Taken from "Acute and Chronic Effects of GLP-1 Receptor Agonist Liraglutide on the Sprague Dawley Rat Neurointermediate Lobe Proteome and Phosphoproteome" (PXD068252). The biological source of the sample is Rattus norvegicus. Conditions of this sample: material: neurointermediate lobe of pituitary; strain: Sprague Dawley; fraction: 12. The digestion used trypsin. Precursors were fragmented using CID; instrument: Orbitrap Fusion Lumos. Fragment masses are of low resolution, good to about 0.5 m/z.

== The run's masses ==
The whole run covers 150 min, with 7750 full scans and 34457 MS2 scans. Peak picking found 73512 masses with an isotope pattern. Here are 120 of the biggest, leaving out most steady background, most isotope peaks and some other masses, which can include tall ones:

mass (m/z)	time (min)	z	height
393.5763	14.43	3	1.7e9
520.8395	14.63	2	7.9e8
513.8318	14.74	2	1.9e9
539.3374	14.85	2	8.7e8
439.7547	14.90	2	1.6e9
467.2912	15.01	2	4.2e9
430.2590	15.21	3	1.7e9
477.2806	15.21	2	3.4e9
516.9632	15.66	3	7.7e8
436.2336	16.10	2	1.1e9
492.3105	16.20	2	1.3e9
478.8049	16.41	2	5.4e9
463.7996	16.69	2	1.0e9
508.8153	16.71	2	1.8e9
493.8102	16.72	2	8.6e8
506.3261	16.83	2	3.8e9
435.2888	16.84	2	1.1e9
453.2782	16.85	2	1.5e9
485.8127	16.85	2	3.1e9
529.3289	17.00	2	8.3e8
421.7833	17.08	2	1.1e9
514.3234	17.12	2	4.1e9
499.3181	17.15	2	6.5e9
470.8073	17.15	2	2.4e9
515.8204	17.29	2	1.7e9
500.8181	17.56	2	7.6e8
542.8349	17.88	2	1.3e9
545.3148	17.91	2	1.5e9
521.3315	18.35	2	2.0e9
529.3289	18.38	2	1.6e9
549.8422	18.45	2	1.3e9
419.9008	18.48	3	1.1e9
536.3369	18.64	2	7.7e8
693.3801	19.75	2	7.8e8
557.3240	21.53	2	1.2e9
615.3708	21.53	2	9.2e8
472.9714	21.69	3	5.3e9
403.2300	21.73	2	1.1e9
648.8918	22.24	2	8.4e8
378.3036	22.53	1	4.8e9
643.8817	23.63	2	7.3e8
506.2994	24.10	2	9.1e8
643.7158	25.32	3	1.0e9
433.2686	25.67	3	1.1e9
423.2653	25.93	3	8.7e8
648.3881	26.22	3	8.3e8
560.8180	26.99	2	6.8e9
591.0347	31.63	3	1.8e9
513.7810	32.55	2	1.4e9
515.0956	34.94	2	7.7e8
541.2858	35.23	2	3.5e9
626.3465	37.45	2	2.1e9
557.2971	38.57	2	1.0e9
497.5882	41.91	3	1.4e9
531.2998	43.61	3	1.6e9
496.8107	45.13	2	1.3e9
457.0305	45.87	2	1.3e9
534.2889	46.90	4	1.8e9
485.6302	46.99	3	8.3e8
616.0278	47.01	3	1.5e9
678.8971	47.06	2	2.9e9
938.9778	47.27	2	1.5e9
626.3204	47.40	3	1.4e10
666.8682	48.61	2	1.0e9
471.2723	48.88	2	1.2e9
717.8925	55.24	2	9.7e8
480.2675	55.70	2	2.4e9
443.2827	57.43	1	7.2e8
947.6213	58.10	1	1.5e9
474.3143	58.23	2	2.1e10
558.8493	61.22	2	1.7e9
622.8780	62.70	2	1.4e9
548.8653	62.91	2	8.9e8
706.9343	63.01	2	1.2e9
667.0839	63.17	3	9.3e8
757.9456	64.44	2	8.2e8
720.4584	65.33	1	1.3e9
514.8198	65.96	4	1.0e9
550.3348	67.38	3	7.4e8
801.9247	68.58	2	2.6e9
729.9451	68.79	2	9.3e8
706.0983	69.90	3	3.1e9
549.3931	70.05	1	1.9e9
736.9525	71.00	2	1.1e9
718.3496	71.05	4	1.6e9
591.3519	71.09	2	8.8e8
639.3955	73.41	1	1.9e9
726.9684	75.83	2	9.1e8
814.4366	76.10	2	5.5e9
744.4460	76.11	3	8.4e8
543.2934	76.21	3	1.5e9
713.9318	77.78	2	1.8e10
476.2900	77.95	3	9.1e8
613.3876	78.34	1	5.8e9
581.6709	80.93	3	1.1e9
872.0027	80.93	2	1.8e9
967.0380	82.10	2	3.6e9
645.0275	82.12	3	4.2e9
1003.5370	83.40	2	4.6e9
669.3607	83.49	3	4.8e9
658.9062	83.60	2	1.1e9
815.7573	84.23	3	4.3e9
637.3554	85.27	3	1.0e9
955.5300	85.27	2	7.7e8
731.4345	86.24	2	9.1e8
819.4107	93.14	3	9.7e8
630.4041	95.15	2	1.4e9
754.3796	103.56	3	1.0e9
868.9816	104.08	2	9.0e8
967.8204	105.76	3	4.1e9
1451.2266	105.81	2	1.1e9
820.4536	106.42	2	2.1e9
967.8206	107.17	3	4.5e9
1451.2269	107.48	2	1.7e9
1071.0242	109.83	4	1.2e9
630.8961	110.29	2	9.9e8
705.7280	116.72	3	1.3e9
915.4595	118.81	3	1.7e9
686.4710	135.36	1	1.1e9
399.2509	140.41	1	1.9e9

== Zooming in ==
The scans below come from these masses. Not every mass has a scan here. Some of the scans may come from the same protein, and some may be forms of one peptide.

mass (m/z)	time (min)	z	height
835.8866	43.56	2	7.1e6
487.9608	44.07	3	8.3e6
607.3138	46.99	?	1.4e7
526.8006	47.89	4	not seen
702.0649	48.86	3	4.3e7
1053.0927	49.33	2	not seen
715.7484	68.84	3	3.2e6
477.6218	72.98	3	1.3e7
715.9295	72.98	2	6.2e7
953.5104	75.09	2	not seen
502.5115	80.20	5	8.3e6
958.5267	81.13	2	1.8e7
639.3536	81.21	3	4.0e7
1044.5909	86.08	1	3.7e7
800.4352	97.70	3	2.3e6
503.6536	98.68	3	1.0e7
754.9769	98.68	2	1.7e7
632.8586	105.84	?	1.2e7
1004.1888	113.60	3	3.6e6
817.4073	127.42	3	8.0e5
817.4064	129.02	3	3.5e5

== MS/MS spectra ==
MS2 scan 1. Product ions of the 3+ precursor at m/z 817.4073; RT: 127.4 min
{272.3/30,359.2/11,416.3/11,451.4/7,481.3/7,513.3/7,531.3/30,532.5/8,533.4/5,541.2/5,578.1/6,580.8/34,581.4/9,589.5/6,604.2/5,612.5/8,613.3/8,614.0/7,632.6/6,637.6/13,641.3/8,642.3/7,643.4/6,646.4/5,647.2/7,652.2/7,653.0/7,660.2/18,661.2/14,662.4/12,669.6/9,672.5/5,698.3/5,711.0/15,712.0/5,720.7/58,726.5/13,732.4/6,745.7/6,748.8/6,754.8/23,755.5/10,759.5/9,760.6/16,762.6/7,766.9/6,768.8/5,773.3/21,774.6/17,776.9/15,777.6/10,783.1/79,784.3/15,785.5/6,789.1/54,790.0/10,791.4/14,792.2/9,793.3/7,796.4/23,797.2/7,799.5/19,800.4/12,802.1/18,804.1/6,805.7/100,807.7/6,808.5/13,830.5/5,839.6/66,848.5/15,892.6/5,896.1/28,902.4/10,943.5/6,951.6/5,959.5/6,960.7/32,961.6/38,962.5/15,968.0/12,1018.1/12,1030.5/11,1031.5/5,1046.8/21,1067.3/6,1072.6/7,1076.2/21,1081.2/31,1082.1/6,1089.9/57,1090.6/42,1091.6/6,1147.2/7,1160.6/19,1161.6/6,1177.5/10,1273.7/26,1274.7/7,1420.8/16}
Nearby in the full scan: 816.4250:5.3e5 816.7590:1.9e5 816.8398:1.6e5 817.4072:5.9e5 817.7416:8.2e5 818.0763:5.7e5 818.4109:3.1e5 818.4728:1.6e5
Best hit: [+304.2071]-DLEEGIQALM[+15.9949]QELEDGSPR (99%)
Protein: Somatotropin (Gh1, P01244)
Annotated peaks: y2 at 272.3 | y3 at 359.2 | y4 at 416.3 | y5-H2O at 513.3 | y5 at 531.3 | y5 isotope at 532.5 | y10++ at 589.5 | b9++ at 637.6 | y6 at 660.2 | b10++ at 711.0 | y7 at 773.3 | b4 at 791.4 | b4 isotope at 792.2 | y14++ at 802.1 | b12++ at 839.6 | b5 at 848.5 | b13++ at 896.1 | y8 at 902.4 | b6-H2O at 943.5 | y17++ at 959.5 | b14++ at 960.7 | b6 at 961.6 | b6 isotope at 962.5 | b15++ at 1018.1 | y9 at 1030.5 | y9 isotope at 1031.5 | b16++ at 1046.8 | b7-NH3 at 1072.6 | b17-H2O++ at 1081.2 | b17++ at 1089.9 | b8 at 1160.6 | b8 isotope at 1161.6 | y10 at 1177.5 | b9 at 1273.7 | b9 isotope at 1274.7 | b10 at 1420.8

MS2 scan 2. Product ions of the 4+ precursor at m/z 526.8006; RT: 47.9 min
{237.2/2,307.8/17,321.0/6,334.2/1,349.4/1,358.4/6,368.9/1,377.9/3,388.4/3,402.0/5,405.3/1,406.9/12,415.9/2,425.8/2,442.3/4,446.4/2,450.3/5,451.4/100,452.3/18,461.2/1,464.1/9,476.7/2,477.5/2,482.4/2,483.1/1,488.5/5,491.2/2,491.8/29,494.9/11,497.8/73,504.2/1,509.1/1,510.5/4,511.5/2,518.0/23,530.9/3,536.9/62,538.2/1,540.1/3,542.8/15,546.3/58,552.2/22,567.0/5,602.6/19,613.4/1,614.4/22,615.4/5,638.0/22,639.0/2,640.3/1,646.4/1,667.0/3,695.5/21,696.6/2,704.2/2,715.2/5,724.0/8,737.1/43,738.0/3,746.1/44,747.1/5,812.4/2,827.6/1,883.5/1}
Best hit: [+304.2071]-AQHLHQLAADTYK[+304.2071] (99%)
Protein: Somatotropin (Gh1, P01244)
Annotated peaks: y2++ at 307.8 | y3++ at 358.4 | b4++ at 377.9 | b5++ at 446.4 | y1 at 451.4 | y1 isotope at 452.3 | b10+++ at 464.1 | b11+++ at 497.8 | b6++ at 510.5 | b12+++ at 552.2 | b7++ at 567.0 | b8++ at 602.6 | y2 at 614.4 | y2 isotope at 615.4 | b9++ at 638.0 | b10++ at 695.5 | b11-H2O++ at 737.1 | b11++ at 746.1 | y4-H2O at 812.4

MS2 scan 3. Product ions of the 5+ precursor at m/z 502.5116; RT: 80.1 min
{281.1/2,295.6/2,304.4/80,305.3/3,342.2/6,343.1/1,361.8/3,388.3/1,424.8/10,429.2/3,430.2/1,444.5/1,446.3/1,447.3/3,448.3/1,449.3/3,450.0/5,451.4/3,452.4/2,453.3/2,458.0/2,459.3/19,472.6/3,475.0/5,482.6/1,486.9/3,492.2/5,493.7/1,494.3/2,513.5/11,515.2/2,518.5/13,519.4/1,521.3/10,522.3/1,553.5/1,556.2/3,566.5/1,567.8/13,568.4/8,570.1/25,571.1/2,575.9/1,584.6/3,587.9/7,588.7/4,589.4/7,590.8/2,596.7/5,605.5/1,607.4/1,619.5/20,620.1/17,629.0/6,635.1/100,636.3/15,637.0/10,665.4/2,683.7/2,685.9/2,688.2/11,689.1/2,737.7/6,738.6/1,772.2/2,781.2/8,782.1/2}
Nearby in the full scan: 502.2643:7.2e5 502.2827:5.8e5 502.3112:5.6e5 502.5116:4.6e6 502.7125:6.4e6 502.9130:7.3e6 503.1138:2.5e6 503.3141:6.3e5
Best hit: [+304.2071]-RPLILQLVHVSPEDK[+304.2071]R (99%)
Protein: Dynamin-1-like protein (Dnm1l, O35303)
Annotated peaks: y2++ at 304.4 | y8+++ at 424.8 | b9+++ at 459.3 | b6++ at 513.5 | y6++ at 518.5 | b11+++ at 521.3 | y7++ at 567.8 | y2-H2O at 589.4 | b8++ at 619.5 | b14+++ at 635.1 | y8++ at 636.3 | b9++ at 688.2 | b10++ at 737.7 | b11++ at 781.2

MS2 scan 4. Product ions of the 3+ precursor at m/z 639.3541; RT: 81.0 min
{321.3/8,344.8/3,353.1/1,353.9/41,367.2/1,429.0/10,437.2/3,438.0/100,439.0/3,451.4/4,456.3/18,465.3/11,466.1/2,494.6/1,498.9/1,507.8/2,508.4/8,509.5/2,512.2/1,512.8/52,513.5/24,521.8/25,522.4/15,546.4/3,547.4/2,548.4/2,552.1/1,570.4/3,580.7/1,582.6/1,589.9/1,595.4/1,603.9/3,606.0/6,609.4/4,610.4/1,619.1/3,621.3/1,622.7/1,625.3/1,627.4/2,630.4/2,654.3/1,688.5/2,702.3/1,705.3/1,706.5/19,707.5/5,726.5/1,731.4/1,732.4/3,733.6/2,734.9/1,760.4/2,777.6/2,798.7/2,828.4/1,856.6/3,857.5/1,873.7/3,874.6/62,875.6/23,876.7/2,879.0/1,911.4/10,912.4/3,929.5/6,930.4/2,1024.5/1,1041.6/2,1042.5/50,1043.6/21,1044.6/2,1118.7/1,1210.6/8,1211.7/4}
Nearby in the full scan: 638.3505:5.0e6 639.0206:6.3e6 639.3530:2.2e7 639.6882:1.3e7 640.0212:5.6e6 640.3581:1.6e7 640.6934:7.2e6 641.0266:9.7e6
Best hit: [+304.2071]-C[+57.0215]FSETIPAPTGK[+304.2071] (99%)
Protein: Somatotropin (Gh1, P01244)
Annotated peaks: y4++ at 353.9 | y6-H2O++ at 429.0 | a1 at 437.2 | y6++ at 438.0 | y1 at 451.4 | b1 at 465.3 | y2 at 508.4 | y2 isotope at 509.5 | b6-H2O++ at 512.8 | b6++ at 521.8 | b7++ at 570.4 | b8++ at 606.0 | y4 at 706.5 | y4 isotope at 707.5 | y6-H2O at 856.6 | y6-H2O isotope at 857.5 | y6 at 874.6 | y6 isotope at 875.6 | b5-H2O at 911.4 | b5-H2O isotope at 912.4 | b5 at 929.5 | b5 isotope at 930.4 | b6 at 1042.5 | b6 isotope at 1043.6 | b8 at 1210.6 | b8 isotope at 1211.7

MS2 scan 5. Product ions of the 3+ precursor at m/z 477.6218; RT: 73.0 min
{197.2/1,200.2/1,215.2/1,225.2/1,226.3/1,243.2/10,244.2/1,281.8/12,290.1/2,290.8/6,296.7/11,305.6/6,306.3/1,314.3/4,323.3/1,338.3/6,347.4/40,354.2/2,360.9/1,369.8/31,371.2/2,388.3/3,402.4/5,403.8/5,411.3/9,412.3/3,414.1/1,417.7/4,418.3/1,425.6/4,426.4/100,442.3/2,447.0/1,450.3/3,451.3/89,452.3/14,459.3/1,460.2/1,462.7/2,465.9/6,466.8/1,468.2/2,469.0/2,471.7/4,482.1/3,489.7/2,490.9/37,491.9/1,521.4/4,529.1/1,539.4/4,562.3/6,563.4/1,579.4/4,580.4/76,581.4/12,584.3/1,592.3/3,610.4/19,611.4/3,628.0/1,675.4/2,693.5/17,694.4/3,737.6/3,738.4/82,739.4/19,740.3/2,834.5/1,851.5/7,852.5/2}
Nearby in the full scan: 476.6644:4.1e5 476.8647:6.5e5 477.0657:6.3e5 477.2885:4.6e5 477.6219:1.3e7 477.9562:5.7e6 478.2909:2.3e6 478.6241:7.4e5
Best hit: [+304.2071]-FSAQLEK[+304.2071] (99%)
Protein: Glycogen phosphorylase, brain form (Pygb, P53534)
Annotated peaks: y2++ at 290.8 | y3++ at 347.4 | b4++ at 369.8 | y4++ at 411.3 | b5++ at 426.4 | y1 at 451.3 | b6++ at 490.9 | b2-H2O at 521.4 | b2 at 539.4 | y2-H2O at 562.3 | y2-H2O isotope at 563.4 | y2 at 580.4 | y2 isotope at 581.4 | b3-H2O at 592.3 | b3 at 610.4 | b3 isotope at 611.4 | y3-H2O at 675.4 | y3 at 693.5 | y3 isotope at 694.4 | b4 at 738.4 | b4 isotope at 739.4 | b5 at 851.5 | b5 isotope at 852.5

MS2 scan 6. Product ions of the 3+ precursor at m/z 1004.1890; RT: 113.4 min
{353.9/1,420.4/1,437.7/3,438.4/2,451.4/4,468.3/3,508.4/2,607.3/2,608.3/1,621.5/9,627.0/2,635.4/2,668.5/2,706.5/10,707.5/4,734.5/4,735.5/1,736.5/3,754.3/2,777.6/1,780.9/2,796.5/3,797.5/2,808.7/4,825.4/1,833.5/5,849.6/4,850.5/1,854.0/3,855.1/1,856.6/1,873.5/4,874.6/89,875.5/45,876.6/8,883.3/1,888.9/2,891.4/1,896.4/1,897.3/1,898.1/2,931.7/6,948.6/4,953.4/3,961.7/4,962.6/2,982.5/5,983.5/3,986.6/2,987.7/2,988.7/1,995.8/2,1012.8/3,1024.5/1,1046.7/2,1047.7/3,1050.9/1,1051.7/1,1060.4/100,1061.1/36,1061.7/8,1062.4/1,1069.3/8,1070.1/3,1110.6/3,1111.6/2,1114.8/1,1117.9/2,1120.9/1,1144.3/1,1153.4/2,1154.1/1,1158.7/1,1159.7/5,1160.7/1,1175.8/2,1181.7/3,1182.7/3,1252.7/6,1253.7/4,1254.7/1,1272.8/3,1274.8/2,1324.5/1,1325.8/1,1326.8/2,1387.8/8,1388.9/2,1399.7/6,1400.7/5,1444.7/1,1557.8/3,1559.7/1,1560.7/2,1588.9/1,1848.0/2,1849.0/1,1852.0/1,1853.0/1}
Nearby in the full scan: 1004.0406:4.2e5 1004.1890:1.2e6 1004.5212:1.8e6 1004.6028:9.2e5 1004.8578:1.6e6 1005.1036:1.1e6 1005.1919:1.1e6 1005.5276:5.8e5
Against scan 4, this peptide measures about 1094.50 Da heavier. The peaks in common include that scan's y1, y4 and y6. Moved by the same mass, divided by the ion's charge: that scan's b6++ to 1069.3 (b16++ here).
Best hit: [+304.2071]-YSIQN[+0.9840]AQAAFC[+57.0215]FSETIPAPTGK[+304.2071] (85%); alternatively [+304.2071]-YSIQ[+0.9840]NAQAAFC[+57.0215]FSETIPAPTGK[+304.2071] (10%)
Localization is not certain.
Protein: Somatotropin (Gh1, P01244)
Annotated peaks under the best match: y1 at 451.4 | b1 at 468.3 | b3 at 668.5 | y4 at 706.5 | y4 isotope at 707.5 | b4 at 796.5 | b12++ at 854.0 | y6 at 874.6 | y6 isotope at 875.5 | b6 at 982.5 | b6 isotope at 983.5 | y7 at 987.7 | y7 isotope at 988.7 | b16-H2O++ at 1060.4 | b16++ at 1069.3 | b7 at 1110.6 | b7 isotope at 1111.6 | b8 at 1181.7 | b8 isotope at 1182.7 | b9 at 1252.7 | b9 isotope at 1253.7 | b10 at 1399.7 | b10 isotope at 1400.7

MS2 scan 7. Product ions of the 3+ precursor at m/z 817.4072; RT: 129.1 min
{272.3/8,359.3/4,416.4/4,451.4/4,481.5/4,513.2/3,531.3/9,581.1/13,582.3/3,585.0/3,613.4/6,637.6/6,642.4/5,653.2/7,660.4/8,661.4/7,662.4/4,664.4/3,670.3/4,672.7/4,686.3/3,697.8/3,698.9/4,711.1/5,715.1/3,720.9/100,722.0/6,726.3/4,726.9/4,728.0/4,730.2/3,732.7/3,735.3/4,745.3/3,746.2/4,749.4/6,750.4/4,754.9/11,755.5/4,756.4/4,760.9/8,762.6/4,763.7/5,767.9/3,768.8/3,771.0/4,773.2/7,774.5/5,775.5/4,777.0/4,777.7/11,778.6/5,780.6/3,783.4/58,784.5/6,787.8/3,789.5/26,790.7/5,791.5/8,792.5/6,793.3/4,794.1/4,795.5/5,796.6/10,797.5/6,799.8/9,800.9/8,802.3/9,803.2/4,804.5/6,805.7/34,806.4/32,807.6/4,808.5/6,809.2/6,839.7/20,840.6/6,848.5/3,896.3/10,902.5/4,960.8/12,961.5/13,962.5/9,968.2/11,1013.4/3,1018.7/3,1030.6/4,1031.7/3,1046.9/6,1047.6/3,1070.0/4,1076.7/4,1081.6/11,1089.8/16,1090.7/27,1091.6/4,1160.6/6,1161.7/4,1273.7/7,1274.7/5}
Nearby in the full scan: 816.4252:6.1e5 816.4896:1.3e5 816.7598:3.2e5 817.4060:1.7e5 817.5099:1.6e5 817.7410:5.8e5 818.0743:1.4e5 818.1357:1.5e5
The same precursor as scan 1, but 2 min later. Recurring here: that scan's y2, y3, y4, y5, y6, y8, y9 and y14++.
Best hit: [+304.2071]-DLEEGIQALM[+15.9949]QELEDGSPR (99%)
Protein: Somatotropin (Gh1, P01244)
Annotated peaks: y2 at 272.3 | y3 at 359.3 | y4 at 416.4 | y5 at 531.3 | b8++ or y10-NH3++ at 581.1 | y6-H2O at 642.4 | y6 at 660.4 | b4 at 791.5 | y14++ at 802.3 | b12++ at 839.7 | b5 at 848.5 | b13++ at 896.3 | y8 at 902.5 | b14++ at 960.8 | b6 at 961.5 | b6 isotope at 962.5 | y9 at 1030.6 | b7 at 1089.8

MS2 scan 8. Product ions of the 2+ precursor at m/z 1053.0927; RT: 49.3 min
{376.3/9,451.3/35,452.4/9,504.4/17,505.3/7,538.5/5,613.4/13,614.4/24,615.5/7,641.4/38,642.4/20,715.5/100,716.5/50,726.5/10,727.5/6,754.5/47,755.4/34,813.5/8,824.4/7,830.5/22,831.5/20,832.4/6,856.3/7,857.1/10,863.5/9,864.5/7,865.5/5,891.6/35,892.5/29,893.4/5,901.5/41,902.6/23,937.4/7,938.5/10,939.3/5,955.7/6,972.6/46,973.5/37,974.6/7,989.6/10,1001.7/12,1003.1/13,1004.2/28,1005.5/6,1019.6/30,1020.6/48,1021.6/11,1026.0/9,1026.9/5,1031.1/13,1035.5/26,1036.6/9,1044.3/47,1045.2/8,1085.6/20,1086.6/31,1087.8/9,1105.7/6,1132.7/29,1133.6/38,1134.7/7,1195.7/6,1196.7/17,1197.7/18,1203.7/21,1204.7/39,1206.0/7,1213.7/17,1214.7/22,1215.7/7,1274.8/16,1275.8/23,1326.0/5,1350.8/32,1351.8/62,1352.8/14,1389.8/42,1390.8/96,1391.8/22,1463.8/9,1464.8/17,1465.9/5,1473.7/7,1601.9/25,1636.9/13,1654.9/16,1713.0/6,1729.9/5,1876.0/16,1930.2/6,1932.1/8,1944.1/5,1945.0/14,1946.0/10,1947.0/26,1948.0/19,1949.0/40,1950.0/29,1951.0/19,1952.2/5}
Best hit: [+304.2071]-AQHLHQ[+0.9840]LAADTYK[+304.2071] (80%); alternatively [+304.2071]-AQHLHQLAADTYK[+304.2071] with an M+1 precursor (5%)
A deamidated peptide is hard to tell from a heavier isotope of the unmodified one.
Protein: Somatotropin (Gh1, P01244)
Annotated peaks under the best match: b1 at 376.3 | y1 at 451.3 | y1 isotope at 452.4 | b2 at 504.4 | b2 isotope at 505.3 | a3 at 613.4 | y2 at 614.4 | y2 isotope at 615.5 | b3 at 641.4 | b3 isotope at 642.4 | y3 at 715.5 | y3 isotope at 716.5 | a4 at 726.5 | b4 at 754.5 | y4-NH3 at 813.5 | y4 at 830.5 | a5 at 863.5 | b5 at 891.6 | y5 at 901.5 | y5 isotope at 902.6 | y6 at 972.6 | b6 at 1020.6 | b6 isotope at 1021.6 | prec-H2O++ at 1044.3 | y7 at 1085.6 | a7 at 1105.7 | b7 at 1133.6 | b7 isotope at 1134.7 | y8-H2O at 1196.7 | y8-NH3 at 1197.7 | b8 at 1204.7 | y8 at 1214.7 | y8 isotope at 1215.7 | b9 at 1275.8 | y9 at 1351.8 | y9 isotope at 1352.8 | b10 at 1390.8 | b10 isotope at 1391.8 | a11 at 1463.8 | y10 at 1464.8 | y10 isotope at 1465.9 | b11-H2O at 1473.7 | y11 at 1601.9 | b12-H2O at 1636.9 | b12 at 1654.9 | y12-NH3 at 1713.0 | y12 at 1729.9

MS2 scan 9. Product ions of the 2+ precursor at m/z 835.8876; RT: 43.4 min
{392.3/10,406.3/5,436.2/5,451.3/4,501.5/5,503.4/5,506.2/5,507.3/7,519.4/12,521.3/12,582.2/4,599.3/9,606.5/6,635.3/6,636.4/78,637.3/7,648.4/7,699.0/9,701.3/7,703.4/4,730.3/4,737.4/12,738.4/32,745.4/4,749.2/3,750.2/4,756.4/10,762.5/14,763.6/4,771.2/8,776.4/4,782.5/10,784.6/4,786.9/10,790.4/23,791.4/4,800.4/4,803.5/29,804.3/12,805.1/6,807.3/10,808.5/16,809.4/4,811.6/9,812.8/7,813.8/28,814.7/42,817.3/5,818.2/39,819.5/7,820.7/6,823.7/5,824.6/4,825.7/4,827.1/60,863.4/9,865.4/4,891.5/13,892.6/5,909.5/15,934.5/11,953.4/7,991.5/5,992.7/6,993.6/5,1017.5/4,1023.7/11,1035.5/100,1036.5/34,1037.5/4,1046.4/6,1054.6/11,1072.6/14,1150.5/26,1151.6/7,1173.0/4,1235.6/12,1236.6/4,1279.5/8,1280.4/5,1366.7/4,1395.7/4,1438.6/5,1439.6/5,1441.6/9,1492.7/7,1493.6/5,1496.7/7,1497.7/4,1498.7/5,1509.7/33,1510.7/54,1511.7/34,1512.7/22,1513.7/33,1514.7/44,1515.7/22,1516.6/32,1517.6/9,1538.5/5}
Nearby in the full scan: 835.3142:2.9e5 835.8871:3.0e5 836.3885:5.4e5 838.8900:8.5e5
Best hit: [+304.2071]-SEDTATYYC[+57.0215]TR (99%)
Protein: Ig-like domain-containing protein (A0ABK0LH71)
Annotated peaks: b1 at 392.3 | y3 at 436.2 | b2-H2O at 503.4 | b2 at 521.3 | y4-NH3 at 582.2 | y4 at 599.3 | b3 at 636.4 | b3 isotope at 637.3 | b4 at 737.4 | y5-NH3 at 745.4 | y5 at 762.5 | y5 isotope at 763.6 | b5-H2O at 790.4 | b5-H2O isotope at 791.4 | b5 at 808.5 | b5 isotope at 809.4 | prec-H2O++ at 827.1 | y6 at 863.4 | b6-H2O at 891.5 | b6-H2O isotope at 892.6 | b6 at 909.5 | y7 at 934.5 | y8-H2O at 1017.5 | y8 at 1035.5 | y8 isotope at 1036.5 | b7-H2O at 1054.6 | b7 at 1072.6 | y9 at 1150.5 | y9 isotope at 1151.6 | b8 at 1235.6 | b8 isotope at 1236.6 | y10 at 1279.5 | y10 isotope at 1280.4 | b9 at 1395.7 | b10 at 1496.7 | b10 isotope at 1497.7

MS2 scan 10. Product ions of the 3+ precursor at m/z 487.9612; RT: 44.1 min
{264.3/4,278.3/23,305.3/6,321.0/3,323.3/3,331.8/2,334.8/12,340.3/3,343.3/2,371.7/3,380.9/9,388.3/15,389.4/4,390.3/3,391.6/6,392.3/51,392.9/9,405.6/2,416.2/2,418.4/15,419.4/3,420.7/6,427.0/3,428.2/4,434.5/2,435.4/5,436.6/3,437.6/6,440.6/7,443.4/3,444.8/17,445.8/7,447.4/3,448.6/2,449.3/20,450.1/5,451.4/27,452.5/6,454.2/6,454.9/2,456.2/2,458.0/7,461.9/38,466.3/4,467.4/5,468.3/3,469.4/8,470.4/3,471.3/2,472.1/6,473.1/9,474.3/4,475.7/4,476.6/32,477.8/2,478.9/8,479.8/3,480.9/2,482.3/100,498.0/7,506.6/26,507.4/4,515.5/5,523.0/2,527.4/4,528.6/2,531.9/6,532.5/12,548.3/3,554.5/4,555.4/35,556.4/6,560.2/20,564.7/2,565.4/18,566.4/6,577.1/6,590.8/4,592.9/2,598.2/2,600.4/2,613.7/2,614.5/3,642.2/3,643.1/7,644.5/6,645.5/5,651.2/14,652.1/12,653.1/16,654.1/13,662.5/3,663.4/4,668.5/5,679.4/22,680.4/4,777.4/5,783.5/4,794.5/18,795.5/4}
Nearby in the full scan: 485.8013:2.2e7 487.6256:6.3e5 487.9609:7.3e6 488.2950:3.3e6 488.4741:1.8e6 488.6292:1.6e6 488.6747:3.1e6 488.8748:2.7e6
Best hit: [+304.2071]-LHLDNNK[+304.2071] (98%)
Protein: Biglycan (Bgn, P47853) (or a close relative)
Annotated peaks: b2++ at 278.3 | b3++ at 334.8 | b4++ at 392.3 | b1 at 418.4 | b1 isotope at 419.4 | b5++ at 449.3 | y1 at 451.4 | y1 isotope at 452.5 | prec-H2O+++ at 482.3 | b6++ at 506.6 | a2 at 527.4 | b2 at 555.4 | b2 isotope at 556.4 | y2 at 565.4 | y2 isotope at 566.4 | b3 at 668.5 | y3 at 679.4 | y3 isotope at 680.4 | b4 at 783.5 | y4 at 794.5 | y4 isotope at 795.5

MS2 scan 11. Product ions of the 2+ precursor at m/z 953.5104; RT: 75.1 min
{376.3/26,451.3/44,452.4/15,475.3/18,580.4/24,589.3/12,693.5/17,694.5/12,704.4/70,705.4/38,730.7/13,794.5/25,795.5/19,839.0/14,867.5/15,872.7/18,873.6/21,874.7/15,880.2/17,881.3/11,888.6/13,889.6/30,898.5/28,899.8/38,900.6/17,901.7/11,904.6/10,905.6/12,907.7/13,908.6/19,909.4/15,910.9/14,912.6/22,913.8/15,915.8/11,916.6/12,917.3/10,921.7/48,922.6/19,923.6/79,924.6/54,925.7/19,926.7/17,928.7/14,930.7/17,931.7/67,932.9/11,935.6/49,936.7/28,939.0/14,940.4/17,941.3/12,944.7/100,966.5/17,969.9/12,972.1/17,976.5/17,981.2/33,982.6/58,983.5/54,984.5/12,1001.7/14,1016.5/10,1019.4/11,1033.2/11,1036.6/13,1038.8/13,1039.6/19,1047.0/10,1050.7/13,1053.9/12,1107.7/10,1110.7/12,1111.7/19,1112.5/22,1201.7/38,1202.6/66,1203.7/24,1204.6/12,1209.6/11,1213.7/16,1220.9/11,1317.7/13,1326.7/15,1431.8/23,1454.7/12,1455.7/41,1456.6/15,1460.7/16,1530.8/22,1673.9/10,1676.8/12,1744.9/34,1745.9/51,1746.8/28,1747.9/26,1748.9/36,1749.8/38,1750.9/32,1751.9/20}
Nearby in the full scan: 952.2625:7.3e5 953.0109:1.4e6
Best hit: [+304.2071]-AVNDYDETLEK[+304.2071] with an M+1 precursor (95%)
Protein: Intraflagellar transport protein 70B (Ift70b, B2RYD6)
Annotated peaks: b1 at 376.3 | y1 at 451.3 | y1 isotope at 452.4 | b2 at 475.3 | y2 at 580.4 | b3 at 589.3 | y3 at 693.5 | b4 at 704.4 | b4 isotope at 705.4 | y4 at 794.5 | b5 at 867.5 | y5-H2O at 905.6 | y5 at 923.6 | y5 isotope at 924.6 | b6 at 982.6 | y6 at 1038.8 | b7 at 1111.7 | y7 at 1201.7 | b10 at 1454.7

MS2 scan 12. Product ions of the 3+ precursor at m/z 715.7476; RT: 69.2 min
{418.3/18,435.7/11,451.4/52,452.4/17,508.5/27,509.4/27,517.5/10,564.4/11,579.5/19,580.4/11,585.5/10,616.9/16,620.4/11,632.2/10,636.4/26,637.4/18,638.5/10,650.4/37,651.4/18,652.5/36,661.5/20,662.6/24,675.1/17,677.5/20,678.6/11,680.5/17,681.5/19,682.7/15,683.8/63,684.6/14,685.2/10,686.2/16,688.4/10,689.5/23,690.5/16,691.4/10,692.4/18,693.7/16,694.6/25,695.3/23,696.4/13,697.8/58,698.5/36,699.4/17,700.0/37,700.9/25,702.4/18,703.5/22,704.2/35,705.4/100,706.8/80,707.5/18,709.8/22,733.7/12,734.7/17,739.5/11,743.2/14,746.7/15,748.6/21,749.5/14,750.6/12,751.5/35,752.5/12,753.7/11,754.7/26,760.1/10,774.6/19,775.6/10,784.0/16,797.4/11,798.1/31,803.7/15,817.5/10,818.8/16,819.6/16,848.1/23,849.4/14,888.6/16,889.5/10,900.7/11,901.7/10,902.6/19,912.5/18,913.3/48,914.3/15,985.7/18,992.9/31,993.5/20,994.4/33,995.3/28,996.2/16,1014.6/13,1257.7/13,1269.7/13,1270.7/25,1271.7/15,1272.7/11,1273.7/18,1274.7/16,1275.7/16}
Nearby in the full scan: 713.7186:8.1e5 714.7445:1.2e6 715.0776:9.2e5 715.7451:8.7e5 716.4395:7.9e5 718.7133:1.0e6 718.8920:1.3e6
Best hit: [+304.2071]-LQDLQQQVHTAQK[+304.2071] (99%)
Protein: Protein-lysine N-methyltransferase SMYD4 (Smyd4, D4AEC7)
Annotated peaks: b1 at 418.3 | y1 at 451.4 | y1 isotope at 452.4 | y2 at 579.5 | y3 at 650.4 | y3 isotope at 651.4 | b3 at 661.5 | b9++ at 697.8 | y10++ at 743.2 | b10++ at 748.6 | y4 at 751.5 | y4 isotope at 752.5 | b4 at 774.6 | b4 isotope at 775.6 | b11++ at 784.0 | b12++ at 848.1 | y5 at 888.6 | y5 isotope at 889.5 | b5 at 902.6 | b8 at 1257.7

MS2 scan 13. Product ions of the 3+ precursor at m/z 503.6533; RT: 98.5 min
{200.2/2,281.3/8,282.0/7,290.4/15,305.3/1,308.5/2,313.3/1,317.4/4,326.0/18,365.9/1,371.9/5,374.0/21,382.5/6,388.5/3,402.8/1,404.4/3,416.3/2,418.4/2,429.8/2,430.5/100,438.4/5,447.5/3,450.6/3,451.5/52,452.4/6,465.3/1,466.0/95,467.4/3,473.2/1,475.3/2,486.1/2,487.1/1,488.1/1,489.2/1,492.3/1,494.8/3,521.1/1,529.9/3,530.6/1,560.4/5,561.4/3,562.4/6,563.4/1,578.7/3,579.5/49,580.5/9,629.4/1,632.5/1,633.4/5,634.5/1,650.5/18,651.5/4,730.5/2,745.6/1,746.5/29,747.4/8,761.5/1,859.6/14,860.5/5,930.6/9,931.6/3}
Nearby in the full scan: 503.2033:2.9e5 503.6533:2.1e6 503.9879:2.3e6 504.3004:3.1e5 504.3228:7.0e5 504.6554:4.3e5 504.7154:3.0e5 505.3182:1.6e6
Best hit: [+304.2071]-IAAWLAQK[+304.2071] (99%)
Protein: Cathepsin F (Ctsf, Q499S6)
Annotated peaks: y2++ at 290.4 | y3++ at 326.0 | b4++ at 374.0 | y4++ at 382.5 | b5++ at 430.5 | y1 at 451.5 | y1 isotope at 452.4 | b6++ at 466.0 | y5++ at 475.3 | b7++ at 529.9 | b3 at 560.4 | y2-NH3 at 562.4 | y2-NH3 isotope at 563.4 | y2 at 579.5 | y2 isotope at 580.5 | y3-NH3 at 633.4 | y3-NH3 isotope at 634.5 | y3 at 650.5 | y3 isotope at 651.5 | b4 at 746.5 | b4 isotope at 747.4 | b5 at 859.6 | b5 isotope at 860.5 | b6 at 930.6 | b6 isotope at 931.6

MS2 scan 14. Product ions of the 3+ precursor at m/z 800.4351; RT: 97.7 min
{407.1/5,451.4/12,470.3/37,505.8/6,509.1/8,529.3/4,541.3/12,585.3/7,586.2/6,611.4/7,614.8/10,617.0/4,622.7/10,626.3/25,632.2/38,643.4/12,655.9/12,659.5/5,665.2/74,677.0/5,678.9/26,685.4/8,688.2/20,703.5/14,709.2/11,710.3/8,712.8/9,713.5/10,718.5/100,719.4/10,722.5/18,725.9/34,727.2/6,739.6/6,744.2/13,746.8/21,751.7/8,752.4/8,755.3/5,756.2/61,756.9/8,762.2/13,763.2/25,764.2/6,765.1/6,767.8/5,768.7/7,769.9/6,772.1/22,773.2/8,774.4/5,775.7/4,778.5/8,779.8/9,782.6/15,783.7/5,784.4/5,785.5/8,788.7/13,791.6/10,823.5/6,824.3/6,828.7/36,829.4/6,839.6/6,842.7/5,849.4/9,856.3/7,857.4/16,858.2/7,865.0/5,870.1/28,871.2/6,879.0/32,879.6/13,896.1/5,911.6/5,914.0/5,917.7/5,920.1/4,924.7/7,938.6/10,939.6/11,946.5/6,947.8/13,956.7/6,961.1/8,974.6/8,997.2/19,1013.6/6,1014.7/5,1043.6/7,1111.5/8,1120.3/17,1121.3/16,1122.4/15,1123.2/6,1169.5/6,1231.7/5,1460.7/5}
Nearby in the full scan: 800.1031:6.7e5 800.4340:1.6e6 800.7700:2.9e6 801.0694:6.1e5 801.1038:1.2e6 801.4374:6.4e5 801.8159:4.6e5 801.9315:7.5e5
Best hit: [+304.2071]-SK[+304.2071]DAAFQSVLTHVC[+57.0215]LD (99%)
Protein: Outer mitochondrial transmembrane helix translocase (Atad1, Q505J9)
Annotated peaks: y3 at 407.1 | b3++ at 470.3 | b5++ at 541.3 | b6++ at 614.8 | b12+++ at 632.2 | y5 at 643.4 | b13+++ at 665.2 | b7++ at 678.9 | b8-H2O++ at 713.5 | b14+++ at 718.5 | y6 at 744.2 | b15+++ at 756.2 | b9++ at 772.1 | y14++ at 788.7 | b10++ at 828.7 | y7 at 857.4 | b11-H2O++ at 870.1 | b11++ at 879.0 | a3 at 911.6 | b3 at 939.6 | b12++ at 947.8 | b13++ at 997.2 | y9 at 1043.6 | y13 at 1460.7

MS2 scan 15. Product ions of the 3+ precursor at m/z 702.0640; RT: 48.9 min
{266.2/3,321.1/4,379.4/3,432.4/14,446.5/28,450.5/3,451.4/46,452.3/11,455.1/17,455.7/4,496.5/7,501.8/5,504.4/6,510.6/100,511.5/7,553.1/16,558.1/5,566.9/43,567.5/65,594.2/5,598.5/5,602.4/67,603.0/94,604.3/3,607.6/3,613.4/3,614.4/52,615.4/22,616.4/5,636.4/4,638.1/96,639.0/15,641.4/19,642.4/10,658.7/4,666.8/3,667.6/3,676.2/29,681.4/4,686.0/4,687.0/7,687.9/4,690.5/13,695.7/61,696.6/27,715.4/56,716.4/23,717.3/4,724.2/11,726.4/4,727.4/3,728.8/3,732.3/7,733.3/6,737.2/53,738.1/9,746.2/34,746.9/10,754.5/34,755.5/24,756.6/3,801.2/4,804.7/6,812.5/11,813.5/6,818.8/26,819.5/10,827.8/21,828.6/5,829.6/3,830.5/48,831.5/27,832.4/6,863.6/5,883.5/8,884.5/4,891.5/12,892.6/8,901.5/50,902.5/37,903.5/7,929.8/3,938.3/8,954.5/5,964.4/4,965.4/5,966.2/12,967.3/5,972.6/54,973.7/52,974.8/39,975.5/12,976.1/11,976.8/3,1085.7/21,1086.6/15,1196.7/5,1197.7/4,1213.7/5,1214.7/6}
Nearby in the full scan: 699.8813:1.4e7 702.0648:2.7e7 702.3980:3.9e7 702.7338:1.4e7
The same neutral mass as scan 2, in a different charge state. Recurring here: that scan's b6++, b7++, b8++, b9++, b10++, b11++, y1 and y2.
Best hit: [+304.2071]-AQHLHQLAADTYK[+304.2071] (99%)
Protein: Somatotropin (Gh1, P01244)
Annotated peaks: b5++ at 446.5 | y1 at 451.4 | y1 isotope at 452.3 | b2 at 504.4 | b6++ at 510.6 | b7++ at 566.9 | b8++ at 602.4 | a3 at 613.4 | y2 at 614.4 | y2 isotope at 615.4 | b9++ at 638.1 | b3 at 641.4 | b3 isotope at 642.4 | y9++ at 676.2 | b10++ at 695.7 | y3 at 715.4 | y3 isotope at 716.4 | b11++ at 746.2 | b4 at 754.5 | y4-H2O at 812.5 | b12++ at 827.8 | y4 at 830.5 | y4 isotope at 831.5 | y5-H2O at 883.5 | b5 at 891.5 | b5 isotope at 892.6 | y5 at 901.5 | y5 isotope at 902.5 | y6-H2O at 954.5 | y6 at 972.6 | y7 at 1085.7 | y7 isotope at 1086.6 | y8 at 1213.7

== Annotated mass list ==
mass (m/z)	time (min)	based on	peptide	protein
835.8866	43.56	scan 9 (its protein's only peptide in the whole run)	[+304.2071]-SEDTATYYC[+57.0215]TR	Ig-like domain-containing protein (A0ABK0LH71) (rests on one peptide)
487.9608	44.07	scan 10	[+304.2071]-LHLDNNK[+304.2071]	Bgn (or a close relative)
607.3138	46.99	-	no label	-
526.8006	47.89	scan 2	[+304.2071]-AQHLHQLAADTYK[+304.2071]	Gh1
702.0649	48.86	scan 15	[+304.2071]-AQHLHQLAADTYK[+304.2071]	Gh1
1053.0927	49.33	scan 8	[+304.2071]-AQHLHQ[+0.9840]LAADTYK[+304.2071] (uncertain)	Gh1
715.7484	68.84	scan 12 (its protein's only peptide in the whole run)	[+304.2071]-LQDLQQQVHTAQK[+304.2071]	Smyd4 (rests on one peptide)
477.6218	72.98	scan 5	[+304.2071]-FSAQLEK[+304.2071]	Pygb
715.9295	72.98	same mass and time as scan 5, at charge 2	[+304.2071]-FSAQLEK[+304.2071]	Pygb
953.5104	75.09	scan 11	[+304.2071]-AVNDYDETLEK[+304.2071] with an M+1 precursor	Ift70b
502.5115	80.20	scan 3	[+304.2071]-RPLILQLVHVSPEDK[+304.2071]R	Dnm1l
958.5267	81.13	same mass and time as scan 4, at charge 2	[+304.2071]-C[+57.0215]FSETIPAPTGK[+304.2071]	Gh1
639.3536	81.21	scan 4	[+304.2071]-C[+57.0215]FSETIPAPTGK[+304.2071]	Gh1
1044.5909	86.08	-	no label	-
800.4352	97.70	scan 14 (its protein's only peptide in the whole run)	[+304.2071]-SK[+304.2071]DAAFQSVLTHVC[+57.0215]LD	Atad1 (rests on one peptide)
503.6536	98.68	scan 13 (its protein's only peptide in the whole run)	[+304.2071]-IAAWLAQK[+304.2071]	Ctsf (rests on one peptide)
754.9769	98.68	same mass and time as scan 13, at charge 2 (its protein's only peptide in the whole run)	[+304.2071]-IAAWLAQK[+304.2071]	Ctsf (rests on one peptide)
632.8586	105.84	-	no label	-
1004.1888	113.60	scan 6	[+304.2071]-YSIQN[+0.9840]AQAAFC[+57.0215]FSETIPAPTGK[+304.2071] (site uncertain)	Gh1
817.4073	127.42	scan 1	[+304.2071]-DLEEGIQALM[+15.9949]QELEDGSPR	Gh1
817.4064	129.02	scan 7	[+304.2071]-DLEEGIQALM[+15.9949]QELEDGSPR	Gh1

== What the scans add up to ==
- Scans 1, 2, 4, 6, 7, 8 and 15: 4 peptides of Somatotropin (Gh1, P01244). These scans cover residues 43-55, 68-89 and 140-158 of its 216 residues.